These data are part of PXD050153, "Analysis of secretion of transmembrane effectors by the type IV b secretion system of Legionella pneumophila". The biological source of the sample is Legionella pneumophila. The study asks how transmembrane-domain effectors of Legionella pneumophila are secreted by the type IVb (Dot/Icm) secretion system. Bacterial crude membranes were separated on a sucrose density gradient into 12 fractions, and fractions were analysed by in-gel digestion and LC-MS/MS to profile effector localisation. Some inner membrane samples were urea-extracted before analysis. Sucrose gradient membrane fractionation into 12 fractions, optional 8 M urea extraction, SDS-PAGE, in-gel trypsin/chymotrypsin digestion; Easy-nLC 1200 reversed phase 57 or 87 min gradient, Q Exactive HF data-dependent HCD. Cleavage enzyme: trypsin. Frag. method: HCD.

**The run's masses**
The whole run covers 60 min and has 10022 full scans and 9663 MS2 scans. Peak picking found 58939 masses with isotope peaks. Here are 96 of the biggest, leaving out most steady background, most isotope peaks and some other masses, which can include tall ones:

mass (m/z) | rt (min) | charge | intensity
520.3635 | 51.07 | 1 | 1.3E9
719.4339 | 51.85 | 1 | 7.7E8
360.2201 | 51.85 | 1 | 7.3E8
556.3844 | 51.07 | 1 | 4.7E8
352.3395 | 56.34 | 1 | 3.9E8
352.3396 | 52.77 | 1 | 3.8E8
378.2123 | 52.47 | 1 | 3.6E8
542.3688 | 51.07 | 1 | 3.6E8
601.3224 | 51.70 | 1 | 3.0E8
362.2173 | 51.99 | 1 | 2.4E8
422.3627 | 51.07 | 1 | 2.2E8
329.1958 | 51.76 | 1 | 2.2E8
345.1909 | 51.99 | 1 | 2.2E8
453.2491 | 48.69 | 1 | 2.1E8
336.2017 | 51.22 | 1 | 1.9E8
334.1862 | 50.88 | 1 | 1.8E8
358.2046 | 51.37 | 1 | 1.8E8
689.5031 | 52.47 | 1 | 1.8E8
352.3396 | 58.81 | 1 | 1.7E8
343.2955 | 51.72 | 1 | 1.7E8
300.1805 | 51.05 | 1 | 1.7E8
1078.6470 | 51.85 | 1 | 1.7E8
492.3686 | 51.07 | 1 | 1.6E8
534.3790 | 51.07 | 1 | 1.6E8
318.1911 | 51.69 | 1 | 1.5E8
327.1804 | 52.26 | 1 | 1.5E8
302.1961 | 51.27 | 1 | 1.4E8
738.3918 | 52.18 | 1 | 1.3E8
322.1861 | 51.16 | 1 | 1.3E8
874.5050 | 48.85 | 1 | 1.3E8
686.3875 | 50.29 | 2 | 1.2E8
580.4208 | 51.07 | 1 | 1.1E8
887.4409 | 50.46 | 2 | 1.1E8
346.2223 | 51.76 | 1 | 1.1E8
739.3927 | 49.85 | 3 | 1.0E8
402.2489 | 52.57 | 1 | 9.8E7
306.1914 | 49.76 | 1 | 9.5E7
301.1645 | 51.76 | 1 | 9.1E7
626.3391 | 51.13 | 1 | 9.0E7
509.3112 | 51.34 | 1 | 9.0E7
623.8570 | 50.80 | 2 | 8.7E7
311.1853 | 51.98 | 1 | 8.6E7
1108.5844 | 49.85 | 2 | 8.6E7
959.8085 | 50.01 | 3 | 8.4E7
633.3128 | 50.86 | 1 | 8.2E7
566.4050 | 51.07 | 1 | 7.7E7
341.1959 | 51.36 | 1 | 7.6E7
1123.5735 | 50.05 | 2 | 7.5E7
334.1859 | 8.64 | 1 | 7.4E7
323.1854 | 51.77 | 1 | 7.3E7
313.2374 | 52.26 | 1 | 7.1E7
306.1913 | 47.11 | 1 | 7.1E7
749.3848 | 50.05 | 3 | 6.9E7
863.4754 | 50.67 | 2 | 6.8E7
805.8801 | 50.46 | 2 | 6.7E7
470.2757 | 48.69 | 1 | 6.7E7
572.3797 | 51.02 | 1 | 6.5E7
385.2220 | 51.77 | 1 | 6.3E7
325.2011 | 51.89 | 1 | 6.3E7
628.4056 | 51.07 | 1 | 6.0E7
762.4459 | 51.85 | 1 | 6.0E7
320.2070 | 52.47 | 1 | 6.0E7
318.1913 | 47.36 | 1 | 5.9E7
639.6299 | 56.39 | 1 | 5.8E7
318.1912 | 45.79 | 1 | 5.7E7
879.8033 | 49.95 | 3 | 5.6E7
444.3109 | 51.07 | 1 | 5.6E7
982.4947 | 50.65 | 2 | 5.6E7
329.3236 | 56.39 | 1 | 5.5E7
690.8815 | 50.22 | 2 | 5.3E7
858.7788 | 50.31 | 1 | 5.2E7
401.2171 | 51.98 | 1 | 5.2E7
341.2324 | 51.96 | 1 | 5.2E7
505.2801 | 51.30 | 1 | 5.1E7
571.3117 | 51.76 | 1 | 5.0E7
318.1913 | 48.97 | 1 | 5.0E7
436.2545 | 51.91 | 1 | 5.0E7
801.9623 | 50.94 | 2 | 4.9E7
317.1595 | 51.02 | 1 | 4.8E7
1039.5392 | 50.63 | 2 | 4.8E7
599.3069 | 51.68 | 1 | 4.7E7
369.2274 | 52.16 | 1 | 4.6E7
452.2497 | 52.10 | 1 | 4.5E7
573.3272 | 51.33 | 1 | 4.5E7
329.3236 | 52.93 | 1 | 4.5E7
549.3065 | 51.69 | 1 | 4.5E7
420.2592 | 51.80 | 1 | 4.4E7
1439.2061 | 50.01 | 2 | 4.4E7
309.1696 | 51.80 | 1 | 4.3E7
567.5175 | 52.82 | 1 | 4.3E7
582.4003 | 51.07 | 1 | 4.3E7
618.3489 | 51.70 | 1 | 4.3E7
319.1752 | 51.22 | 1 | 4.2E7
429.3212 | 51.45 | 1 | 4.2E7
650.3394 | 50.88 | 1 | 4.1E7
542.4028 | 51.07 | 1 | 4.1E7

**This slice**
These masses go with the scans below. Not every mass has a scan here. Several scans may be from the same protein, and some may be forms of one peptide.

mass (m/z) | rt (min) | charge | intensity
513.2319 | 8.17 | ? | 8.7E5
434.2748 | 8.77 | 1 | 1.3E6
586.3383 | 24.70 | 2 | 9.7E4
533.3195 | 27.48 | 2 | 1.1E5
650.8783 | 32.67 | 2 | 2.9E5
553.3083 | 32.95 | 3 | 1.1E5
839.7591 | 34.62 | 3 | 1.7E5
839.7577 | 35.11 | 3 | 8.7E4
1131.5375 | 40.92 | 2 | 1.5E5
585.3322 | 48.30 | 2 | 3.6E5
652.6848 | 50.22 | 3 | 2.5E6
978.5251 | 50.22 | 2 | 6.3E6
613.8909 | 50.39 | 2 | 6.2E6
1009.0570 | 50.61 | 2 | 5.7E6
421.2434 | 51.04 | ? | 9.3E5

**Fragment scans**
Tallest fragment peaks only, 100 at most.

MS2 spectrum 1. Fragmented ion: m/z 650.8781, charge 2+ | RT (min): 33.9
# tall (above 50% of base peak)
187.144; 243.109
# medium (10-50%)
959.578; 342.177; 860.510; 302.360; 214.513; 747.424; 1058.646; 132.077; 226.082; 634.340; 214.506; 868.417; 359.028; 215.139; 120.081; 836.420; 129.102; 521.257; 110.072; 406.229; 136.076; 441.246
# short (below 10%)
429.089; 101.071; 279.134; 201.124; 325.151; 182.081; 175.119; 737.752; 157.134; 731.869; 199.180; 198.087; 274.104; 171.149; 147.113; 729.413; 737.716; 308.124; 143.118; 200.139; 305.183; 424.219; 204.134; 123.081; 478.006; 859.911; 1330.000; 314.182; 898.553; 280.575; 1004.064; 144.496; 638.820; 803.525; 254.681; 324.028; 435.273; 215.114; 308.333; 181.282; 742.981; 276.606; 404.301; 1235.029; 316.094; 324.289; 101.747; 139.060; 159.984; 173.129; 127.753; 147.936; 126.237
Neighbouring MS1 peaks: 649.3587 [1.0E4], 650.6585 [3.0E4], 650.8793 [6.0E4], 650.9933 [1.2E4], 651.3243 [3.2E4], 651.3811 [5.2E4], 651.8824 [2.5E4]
Assignment: NQVVIIIDTTGK
P(correct): 99%
From: DUF1189 domain-containing protein (JBJ86_13235, A0AAN5PJ16)
Peak labels: immonium Q at 101.071, y1-H2O at 129.102, y1 at 147.113, y2 at 204.134, a2 at 215.114, b2-NH3 at 226.082, b2 at 243.109, y3 at 305.183, a3 at 314.182, b3-NH3 at 325.151, b3 at 342.177, y4 at 406.229, b4-NH3 at 424.219, b4 at 441.246, y5 at 521.257, y6 at 634.340, y7-H2O at 729.413, y7 at 747.424, y8 at 860.510, y9 at 959.578, y10 at 1058.646

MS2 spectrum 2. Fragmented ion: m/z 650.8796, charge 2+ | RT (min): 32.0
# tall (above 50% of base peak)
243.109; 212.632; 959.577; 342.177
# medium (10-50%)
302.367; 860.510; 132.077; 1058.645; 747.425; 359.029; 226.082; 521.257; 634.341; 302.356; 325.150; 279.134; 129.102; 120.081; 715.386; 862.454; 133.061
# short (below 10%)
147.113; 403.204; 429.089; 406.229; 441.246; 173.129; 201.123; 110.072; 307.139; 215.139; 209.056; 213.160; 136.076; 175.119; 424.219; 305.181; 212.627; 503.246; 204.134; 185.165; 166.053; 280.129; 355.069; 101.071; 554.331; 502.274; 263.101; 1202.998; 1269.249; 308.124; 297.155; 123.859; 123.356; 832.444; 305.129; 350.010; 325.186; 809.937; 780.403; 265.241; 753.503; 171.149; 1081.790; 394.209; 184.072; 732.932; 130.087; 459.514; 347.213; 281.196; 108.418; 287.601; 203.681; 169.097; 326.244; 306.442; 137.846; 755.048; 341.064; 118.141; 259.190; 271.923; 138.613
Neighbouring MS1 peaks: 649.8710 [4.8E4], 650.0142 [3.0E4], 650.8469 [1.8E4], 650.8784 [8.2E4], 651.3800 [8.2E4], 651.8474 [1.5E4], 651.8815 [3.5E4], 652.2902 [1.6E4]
The same precursor as scan 1, but 2 min earlier. Recurring here: scan 1's y3, y4, y5, y6, y7, y8, y9 and y10.
Assignment: NQVVIIIDTTGK
P(correct): 99%
From: DUF1189 domain-containing protein (JBJ86_13235, A0AAN5PJ16)
Peak labels: immonium Q at 101.071, y1-H2O at 129.102, y1-NH3 at 130.087, y1 at 147.113, int VI-CO at 185.165, y2 at 204.134, int VI at 213.160, b2-NH3 at 226.082, b2 at 243.109, y3 at 305.181, b3-NH3 at 325.150, int VII at 326.244, b3 at 342.177, y4 at 406.229, b4-NH3 at 424.219, b4 at 441.246, y5-H2O at 503.246, y5 at 521.257, b5 at 554.331, y6 at 634.341, y7 at 747.425, y8 at 860.510, y9 at 959.577, y10 at 1058.645

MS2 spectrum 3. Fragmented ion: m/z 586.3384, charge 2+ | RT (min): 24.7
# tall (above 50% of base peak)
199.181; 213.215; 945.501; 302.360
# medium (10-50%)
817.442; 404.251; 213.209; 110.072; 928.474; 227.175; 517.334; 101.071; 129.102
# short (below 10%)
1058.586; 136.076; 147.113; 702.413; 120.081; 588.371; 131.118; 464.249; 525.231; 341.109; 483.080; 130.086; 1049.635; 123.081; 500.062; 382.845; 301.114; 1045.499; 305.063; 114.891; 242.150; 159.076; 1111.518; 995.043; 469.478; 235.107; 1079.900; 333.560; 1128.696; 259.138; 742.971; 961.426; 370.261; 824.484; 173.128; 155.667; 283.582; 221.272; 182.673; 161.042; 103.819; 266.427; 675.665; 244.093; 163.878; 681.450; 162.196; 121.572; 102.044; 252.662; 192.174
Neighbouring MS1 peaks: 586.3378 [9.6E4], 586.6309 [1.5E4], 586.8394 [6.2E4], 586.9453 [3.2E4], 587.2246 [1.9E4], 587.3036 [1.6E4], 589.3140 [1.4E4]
Assignment: IIQDNAISGLK
P(correct): 99%
From: DUF1189 domain-containing protein (JBJ86_13235, A0AAN5PJ16)
Peak labels: immonium Q at 101.071, y1-H2O at 129.102, y1-NH3 at 130.086, y1 at 147.113, a2 at 199.181, b2 at 227.175, int IQ at 242.150, int QD at 244.093, int DNA at 301.114, y4 at 404.251, y9-H2O++ at 464.249, y5 at 517.334, y6 at 588.371, y7 at 702.413, y8 at 817.442, y9-NH3 at 928.474, y9 at 945.501, y10 at 1058.586

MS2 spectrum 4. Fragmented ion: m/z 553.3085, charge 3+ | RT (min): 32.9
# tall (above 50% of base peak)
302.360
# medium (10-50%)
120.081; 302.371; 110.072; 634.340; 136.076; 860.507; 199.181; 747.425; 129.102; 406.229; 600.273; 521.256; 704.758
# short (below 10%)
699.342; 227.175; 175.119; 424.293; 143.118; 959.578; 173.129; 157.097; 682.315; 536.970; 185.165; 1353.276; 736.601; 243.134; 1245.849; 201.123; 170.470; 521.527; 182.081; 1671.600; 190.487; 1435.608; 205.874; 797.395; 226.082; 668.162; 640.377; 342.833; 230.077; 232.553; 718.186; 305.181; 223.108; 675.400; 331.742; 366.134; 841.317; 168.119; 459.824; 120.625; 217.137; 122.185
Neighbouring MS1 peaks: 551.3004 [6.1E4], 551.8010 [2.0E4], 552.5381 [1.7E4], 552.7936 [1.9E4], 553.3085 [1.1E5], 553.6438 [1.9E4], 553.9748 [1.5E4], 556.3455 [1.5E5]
Relative to scan 2, this peptide measures about 357.16 Da heavier. Recurring here: scan 2's y3, y4, y5, y6, y7, y8 and y9. Moved by the same mass: scan 2's b2 to 600.273 (b5 here), b3 to 699.342 (b6 here).
Assignment: NDKNQVVIIIDTTGK
P(correct): 99%
From: DUF1189 domain-containing protein (JBJ86_13235, A0AAN5PJ16)
Peak labels: y1-H2O at 129.102, b2 at 230.077, y3 at 305.181, y4 at 406.229, y5 at 521.256, b5 at 600.273, y6 at 634.340, b6-NH3 at 682.315, b6 at 699.342, y7 at 747.425, y8 at 860.507, y9 at 959.578

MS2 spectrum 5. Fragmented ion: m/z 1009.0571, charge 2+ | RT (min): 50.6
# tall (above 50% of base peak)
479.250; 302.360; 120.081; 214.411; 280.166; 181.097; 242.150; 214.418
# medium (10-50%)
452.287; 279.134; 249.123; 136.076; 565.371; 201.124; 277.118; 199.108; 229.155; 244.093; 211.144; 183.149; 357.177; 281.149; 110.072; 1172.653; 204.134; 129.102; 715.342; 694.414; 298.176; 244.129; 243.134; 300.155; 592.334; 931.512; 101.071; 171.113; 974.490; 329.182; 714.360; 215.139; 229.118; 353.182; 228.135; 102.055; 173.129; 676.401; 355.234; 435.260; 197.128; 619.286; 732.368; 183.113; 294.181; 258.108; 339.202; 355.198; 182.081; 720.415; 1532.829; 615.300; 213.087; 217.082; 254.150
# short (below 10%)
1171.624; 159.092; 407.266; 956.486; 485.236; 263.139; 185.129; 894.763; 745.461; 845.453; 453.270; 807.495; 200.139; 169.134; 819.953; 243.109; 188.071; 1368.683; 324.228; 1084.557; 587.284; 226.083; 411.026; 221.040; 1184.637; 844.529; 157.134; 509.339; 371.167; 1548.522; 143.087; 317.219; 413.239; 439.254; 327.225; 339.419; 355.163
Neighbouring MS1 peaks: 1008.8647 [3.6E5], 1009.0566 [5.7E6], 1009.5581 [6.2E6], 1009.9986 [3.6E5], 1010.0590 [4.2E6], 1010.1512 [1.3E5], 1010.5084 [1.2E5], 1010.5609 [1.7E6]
Assignment: TFNQQIIEPLLQLPTVY
P(correct): 99%
From: DUF1189 domain-containing protein (JBJ86_13235, A0AAN5PJ16)
Peak labels: immonium Q at 101.071, immonium E at 102.055, immonium F at 120.081, immonium Y at 136.076, y1 at 182.081, b2 at 249.123, y2-H2O at 263.139, int PTV-H2O at 280.166, y2 at 281.149, int PTV at 298.176, int PLL at 324.228, int QLP at 339.202, int QII at 355.234, int NQQ at 371.167, int PLLQ at 452.287, int IIEP at 453.270, y4 at 479.250, int PLLQL at 565.371, y5 at 592.334, b5 at 619.286, b6-H2O at 714.360, b6-NH3 at 715.342, b6 at 732.368, b7 at 845.453, b8-H2O at 956.486, b8 at 974.490, y10 at 1172.653, b10 at 1184.637

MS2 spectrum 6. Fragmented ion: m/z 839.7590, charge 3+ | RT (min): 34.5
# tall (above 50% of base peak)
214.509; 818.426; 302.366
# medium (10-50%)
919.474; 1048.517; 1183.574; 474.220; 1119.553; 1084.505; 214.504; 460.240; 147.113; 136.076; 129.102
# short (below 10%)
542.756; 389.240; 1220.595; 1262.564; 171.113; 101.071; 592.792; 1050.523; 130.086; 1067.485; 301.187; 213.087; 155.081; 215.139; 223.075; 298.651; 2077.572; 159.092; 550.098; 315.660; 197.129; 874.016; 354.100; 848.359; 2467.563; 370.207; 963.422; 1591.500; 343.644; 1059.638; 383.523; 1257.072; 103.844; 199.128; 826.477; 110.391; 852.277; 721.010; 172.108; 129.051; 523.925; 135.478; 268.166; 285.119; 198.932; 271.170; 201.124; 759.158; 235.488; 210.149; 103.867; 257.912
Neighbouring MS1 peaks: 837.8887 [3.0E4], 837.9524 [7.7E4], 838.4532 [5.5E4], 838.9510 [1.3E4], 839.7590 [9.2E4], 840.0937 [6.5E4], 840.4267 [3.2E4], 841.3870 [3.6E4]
Assignment: QAGYDHGEILVLTAETPSSSAIEK via the M+1 peak
P(correct): 90%
From: VWA domain-containing protein (JBJ86_04025, A0AAN5PF72)
Peak labels: a1 at 101.071, y1-H2O at 129.102, y1-NH3 at 130.086, immonium Y at 136.076, y1 at 147.113, a2 at 172.108, y3 at 389.240, y9++ at 460.240, b10++ at 542.756, y8 at 818.426, y9 at 919.474, y10 at 1048.517, b10-NH3 at 1067.485, b10 at 1084.505, y11 at 1119.553, b11 at 1183.574, y12 at 1220.595

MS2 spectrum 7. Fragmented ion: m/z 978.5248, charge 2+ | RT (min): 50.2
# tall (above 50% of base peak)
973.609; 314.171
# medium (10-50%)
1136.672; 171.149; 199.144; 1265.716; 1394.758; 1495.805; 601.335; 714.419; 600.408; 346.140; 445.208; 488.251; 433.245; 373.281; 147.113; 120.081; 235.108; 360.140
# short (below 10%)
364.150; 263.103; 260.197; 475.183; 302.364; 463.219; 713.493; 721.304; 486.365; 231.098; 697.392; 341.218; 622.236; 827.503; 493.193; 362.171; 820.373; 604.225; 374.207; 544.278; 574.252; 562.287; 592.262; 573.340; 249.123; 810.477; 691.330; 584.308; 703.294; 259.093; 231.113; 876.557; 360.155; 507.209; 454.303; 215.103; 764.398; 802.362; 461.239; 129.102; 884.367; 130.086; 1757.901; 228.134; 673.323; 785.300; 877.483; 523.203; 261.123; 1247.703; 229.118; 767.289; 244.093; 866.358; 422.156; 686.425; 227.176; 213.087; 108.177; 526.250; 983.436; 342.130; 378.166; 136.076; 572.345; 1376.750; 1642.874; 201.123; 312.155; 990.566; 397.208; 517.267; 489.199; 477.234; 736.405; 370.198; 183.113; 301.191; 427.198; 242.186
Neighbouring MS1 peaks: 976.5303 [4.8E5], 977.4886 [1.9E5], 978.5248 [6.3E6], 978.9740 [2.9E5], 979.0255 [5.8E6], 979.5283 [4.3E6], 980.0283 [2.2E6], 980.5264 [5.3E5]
Assignment: VVDFTEEYPYLNILIK
P(correct): 99%
From: DUF1189 domain-containing protein (JBJ86_13235, A0AAN5PJ16)
Peak labels: immonium F at 120.081, y1-H2O at 129.102, y1-NH3 at 130.086, immonium Y at 136.076, y1 at 147.113, a2 at 171.149, b2 at 199.144, int TE-H2O at 213.087, int VD at 215.103, int IL at 227.176, int LN at 228.134, int TE at 231.098, int FT-H2O at 231.113, int DF-CO at 235.108, y2-H2O at 242.186, int FT at 249.123, int EE at 259.093, y2 at 260.197, int YP at 261.123, int DF at 263.103, b3 at 314.171, int LNI at 341.218, int TEE-H2O at 342.130, int DFT-H2O at 346.140, int TEE at 360.140, int FTE-H2O at 360.155, int VDF at 362.171, int DFT at 364.150, y3 at 373.281, int PYL at 374.207, int FTE at 378.166, int EEY at 422.156, a4 at 433.245, int LNIL at 454.303, b4 at 461.239, int VDFT at 463.219, y4 at 486.365, int PYLN at 488.251, int DFTE at 493.193, int FTEE at 507.209, int TEEY at 523.203, b5-H2O at 544.278, b5 at 562.287, y5 at 600.408, int PYLNI at 601.335, b6-H2O at 673.323, b6 at 691.330, y6 at 713.493, int PYLNIL at 714.419, b7-H2O at 802.362, b7 at 820.373, y7 at 876.557, y8 at 973.609, b8 at 983.436, y9 at 1136.672, y10-H2O at 1247.703, y10 at 1265.716, y11-H2O at 1376.750, y11 at 1394.758, y12 at 1495.805, y13 at 1642.874, y14 at 1757.901

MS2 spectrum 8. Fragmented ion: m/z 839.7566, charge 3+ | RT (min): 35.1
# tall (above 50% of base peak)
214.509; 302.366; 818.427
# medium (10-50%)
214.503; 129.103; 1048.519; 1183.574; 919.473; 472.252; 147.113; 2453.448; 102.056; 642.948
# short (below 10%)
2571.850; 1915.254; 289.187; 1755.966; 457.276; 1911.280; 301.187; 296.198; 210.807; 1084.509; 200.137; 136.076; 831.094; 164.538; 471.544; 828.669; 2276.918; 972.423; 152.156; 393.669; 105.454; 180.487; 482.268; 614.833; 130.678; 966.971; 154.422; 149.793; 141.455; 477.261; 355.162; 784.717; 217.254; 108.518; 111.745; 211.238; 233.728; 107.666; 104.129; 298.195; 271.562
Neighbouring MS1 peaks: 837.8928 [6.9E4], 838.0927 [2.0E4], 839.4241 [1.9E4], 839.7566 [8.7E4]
Assignment: QAGYDHGEILVLTAETPSSSAIEK via the M+1 peak
P(correct): 90%
From: VWA domain-containing protein (JBJ86_04025, A0AAN5PF72)
Peak labels: immonium E at 102.056, y1-H2O at 129.103, immonium Y at 136.076, y1 at 147.113, y8 at 818.427, y9 at 919.473, y10 at 1048.519, b10 at 1084.509, b11 at 1183.574

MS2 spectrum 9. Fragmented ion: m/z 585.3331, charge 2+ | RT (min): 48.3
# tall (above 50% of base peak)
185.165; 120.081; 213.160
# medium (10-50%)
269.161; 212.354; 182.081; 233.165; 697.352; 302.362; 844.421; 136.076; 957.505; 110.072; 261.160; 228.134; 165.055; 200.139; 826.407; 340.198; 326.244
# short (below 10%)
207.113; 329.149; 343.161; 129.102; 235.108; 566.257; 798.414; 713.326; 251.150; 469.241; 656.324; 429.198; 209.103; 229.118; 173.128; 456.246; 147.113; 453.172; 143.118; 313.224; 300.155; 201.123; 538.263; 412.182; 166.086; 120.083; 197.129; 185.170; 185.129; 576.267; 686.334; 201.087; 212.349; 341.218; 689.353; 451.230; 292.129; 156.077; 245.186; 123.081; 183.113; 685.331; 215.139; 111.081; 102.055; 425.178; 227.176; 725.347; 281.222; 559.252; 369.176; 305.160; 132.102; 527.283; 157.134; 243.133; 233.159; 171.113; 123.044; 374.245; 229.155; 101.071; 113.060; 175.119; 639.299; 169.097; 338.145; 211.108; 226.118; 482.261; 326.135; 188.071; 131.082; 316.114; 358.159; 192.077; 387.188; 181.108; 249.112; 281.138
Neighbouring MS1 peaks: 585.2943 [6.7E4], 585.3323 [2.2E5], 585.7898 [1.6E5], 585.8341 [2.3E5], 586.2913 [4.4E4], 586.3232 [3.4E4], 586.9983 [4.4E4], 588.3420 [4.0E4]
Assignment: LVLFIDEAHL
P(correct): 99%
From: DUF853 family protein (JBJ86_06620, A0AAN5PG68)
Peak labels: immonium E at 102.055, immonium H at 110.072, immonium F at 120.081, y1 at 132.102, int AH-CO at 181.108, a2 at 185.165, int EA at 201.087, int ID-CO at 201.123, int AH at 209.103, b2 at 213.160, int ID at 229.118, int LF-CO at 233.165, y2-H2O at 251.150, int LF at 261.160, y2 at 269.161, int DEA at 316.114, b3 at 326.244, int EAH at 338.145, y3 at 340.198, int IDE at 358.159, int LFI at 374.245, int IDEA at 429.198, y4-H2O at 451.230, int DEAH at 453.172, y4 at 469.241, y5-H2O at 566.257, y6 at 697.352, y7-H2O at 826.407, y7 at 844.421, y8 at 957.505

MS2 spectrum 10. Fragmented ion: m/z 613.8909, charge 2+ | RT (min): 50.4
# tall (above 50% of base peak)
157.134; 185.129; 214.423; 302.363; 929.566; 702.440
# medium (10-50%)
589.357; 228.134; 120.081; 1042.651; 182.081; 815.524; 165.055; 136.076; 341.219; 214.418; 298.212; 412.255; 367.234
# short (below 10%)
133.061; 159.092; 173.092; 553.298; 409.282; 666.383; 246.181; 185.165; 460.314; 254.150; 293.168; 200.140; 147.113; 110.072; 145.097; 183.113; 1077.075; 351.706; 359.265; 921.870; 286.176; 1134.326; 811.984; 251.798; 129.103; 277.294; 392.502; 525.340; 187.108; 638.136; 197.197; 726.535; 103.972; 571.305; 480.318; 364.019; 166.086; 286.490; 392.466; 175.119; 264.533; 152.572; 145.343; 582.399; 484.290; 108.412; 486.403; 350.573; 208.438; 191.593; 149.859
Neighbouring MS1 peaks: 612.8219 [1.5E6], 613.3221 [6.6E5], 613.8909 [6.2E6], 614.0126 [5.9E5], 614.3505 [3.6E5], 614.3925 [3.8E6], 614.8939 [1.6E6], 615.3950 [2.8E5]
Assignment: ALLNLIETIVK
P(correct): 99%
From: DUF853 family protein (JBJ86_06620, A0AAN5PG68)
Peak labels: y1-H2O at 129.103, y1 at 147.113, a2 at 157.134, b2 at 185.129, int LN-CO at 200.140, int LN at 228.134, y2 at 246.181, y5-H2O++ at 286.176, b3 at 298.212, int LLN at 341.219, y3 at 359.265, b4 at 412.255, y4 at 460.314, b5 at 525.340, y5 at 589.357, y6 at 702.440, y7 at 815.524, y8 at 929.566, y9 at 1042.651

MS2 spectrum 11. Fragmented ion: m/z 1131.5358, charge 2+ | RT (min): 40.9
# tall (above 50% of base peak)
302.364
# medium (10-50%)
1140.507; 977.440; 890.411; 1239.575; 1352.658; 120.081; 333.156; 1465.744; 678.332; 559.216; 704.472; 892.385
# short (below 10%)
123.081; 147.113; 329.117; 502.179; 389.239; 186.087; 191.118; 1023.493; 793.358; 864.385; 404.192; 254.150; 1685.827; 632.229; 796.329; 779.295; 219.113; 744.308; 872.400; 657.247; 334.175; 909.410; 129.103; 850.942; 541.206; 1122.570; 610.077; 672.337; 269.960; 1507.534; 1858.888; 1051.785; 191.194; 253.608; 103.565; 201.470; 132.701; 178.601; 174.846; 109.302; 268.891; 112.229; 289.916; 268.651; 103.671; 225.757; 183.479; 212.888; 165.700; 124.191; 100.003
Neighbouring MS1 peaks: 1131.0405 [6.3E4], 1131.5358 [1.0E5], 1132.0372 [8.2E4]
Assignment: FANAGDGYLLVYSPDSSDLEK via the M+1 peak
P(correct): 99%
From: VWA domain-containing protein (JBJ86_04025, A0AAN5PF72)
Peak labels: immonium F at 120.081, y1-H2O at 129.103, y1 at 147.113, int AN at 186.087, a2 at 191.118, b2 at 219.113, b3 at 333.156, int GYL at 334.175, y3 at 389.239, b4 at 404.192, int PDSSD at 502.179, b6-NH3 at 559.216, y6 at 678.332, b8-NH3 at 779.295, y7 at 793.358, b8 at 796.329, y8-H2O at 872.400, y8 at 890.411, b9-NH3 at 892.385, b9 at 909.410, y9 at 977.440, y10 at 1140.507, y11 at 1239.575, y12 at 1352.658, y13 at 1465.744, y15 at 1685.827

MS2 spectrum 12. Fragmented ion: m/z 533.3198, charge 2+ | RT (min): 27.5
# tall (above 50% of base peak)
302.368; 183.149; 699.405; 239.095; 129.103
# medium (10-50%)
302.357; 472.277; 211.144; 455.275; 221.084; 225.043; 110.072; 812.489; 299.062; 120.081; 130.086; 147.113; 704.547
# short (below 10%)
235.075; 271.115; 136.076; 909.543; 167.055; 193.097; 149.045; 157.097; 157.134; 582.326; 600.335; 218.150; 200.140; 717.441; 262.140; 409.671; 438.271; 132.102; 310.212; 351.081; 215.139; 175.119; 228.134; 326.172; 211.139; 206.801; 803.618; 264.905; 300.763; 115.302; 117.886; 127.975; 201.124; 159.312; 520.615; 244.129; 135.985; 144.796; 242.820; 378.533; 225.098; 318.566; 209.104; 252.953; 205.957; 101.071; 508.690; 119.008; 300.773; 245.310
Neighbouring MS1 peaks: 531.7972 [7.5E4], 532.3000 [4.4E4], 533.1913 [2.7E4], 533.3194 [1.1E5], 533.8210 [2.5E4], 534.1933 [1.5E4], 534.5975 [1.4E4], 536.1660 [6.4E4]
Assignment: GVPIVQPLDK
P(correct): 99%
From: DUF1189 domain-containing protein (JBJ86_13235, A0AAN5PJ16)
Peak labels: immonium Q at 101.071, a2 at 129.103, y1-NH3 at 130.086, y1 at 147.113, b2 at 157.097, y2-H2O at 244.129, y2 at 262.140, int VPI at 310.212, int PLD at 326.172, int PIVQ at 438.271, y8++ at 455.275, y4 at 472.277, y5-H2O at 582.326, y5 at 600.335, y6 at 699.405, y7 at 812.489, y8 at 909.543

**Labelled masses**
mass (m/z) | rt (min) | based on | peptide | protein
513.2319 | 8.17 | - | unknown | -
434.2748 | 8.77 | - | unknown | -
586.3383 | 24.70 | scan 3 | IIQDNAISGLK | DUF1189 domain-containing protein (A0AAN5PJ16)
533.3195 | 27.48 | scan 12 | GVPIVQPLDK | DUF1189 domain-containing protein (A0AAN5PJ16)
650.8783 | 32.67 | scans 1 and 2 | NQVVIIIDTTGK | DUF1189 domain-containing protein (A0AAN5PJ16)
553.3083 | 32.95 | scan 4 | NDKNQVVIIIDTTGK | DUF1189 domain-containing protein (A0AAN5PJ16)
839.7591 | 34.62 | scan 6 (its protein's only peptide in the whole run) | QAGYDHGEILVLTAETPSSSAIEK via the M+1 peak | VWA domain-containing protein (A0AAN5PF72) (rests on one peptide)
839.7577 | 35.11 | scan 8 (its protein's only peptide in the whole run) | QAGYDHGEILVLTAETPSSSAIEK via the M+1 peak | VWA domain-containing protein (A0AAN5PF72) (rests on one peptide)
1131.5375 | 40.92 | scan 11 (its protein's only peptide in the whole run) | FANAGDGYLLVYSPDSSDLEK via the M+1 peak | VWA domain-containing protein (A0AAN5PF72) (rests on one peptide)
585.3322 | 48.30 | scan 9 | LVLFIDEAHL | DUF853 family protein (A0AAN5PG68)
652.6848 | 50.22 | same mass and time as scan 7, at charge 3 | VVDFTEEYPYLNILIK | DUF1189 domain-containing protein (A0AAN5PJ16)
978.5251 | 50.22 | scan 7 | VVDFTEEYPYLNILIK | DUF1189 domain-containing protein (A0AAN5PJ16)
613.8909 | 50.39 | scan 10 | ALLNLIETIVK | DUF853 family protein (A0AAN5PG68)
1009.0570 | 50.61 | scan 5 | TFNQQIIEPLLQLPTVY | DUF1189 domain-containing protein (A0AAN5PJ16)
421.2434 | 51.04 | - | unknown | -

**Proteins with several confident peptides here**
- Scans 1, 2, 3, 4, 5, 7 and 12: 6 peptides of DUF1189 domain-containing protein (JBJ86_13235, A0AAN5PJ16). These scans cover residues 83-99, 117-147, 171-180 and 191-201 of its 305 residues.
- Scans 6, 8 and 11: 2 peptides of VWA domain-containing protein (JBJ86_04025, A0AAN5PF72). These scans cover residues 187-210 and 239-259 of its 310 residues.
- Scans 9 and 10: 2 peptides of DUF853 family protein (JBJ86_06620, A0AAN5PG68). These scans cover residues 303-312 and 320-330 of its 520 residues.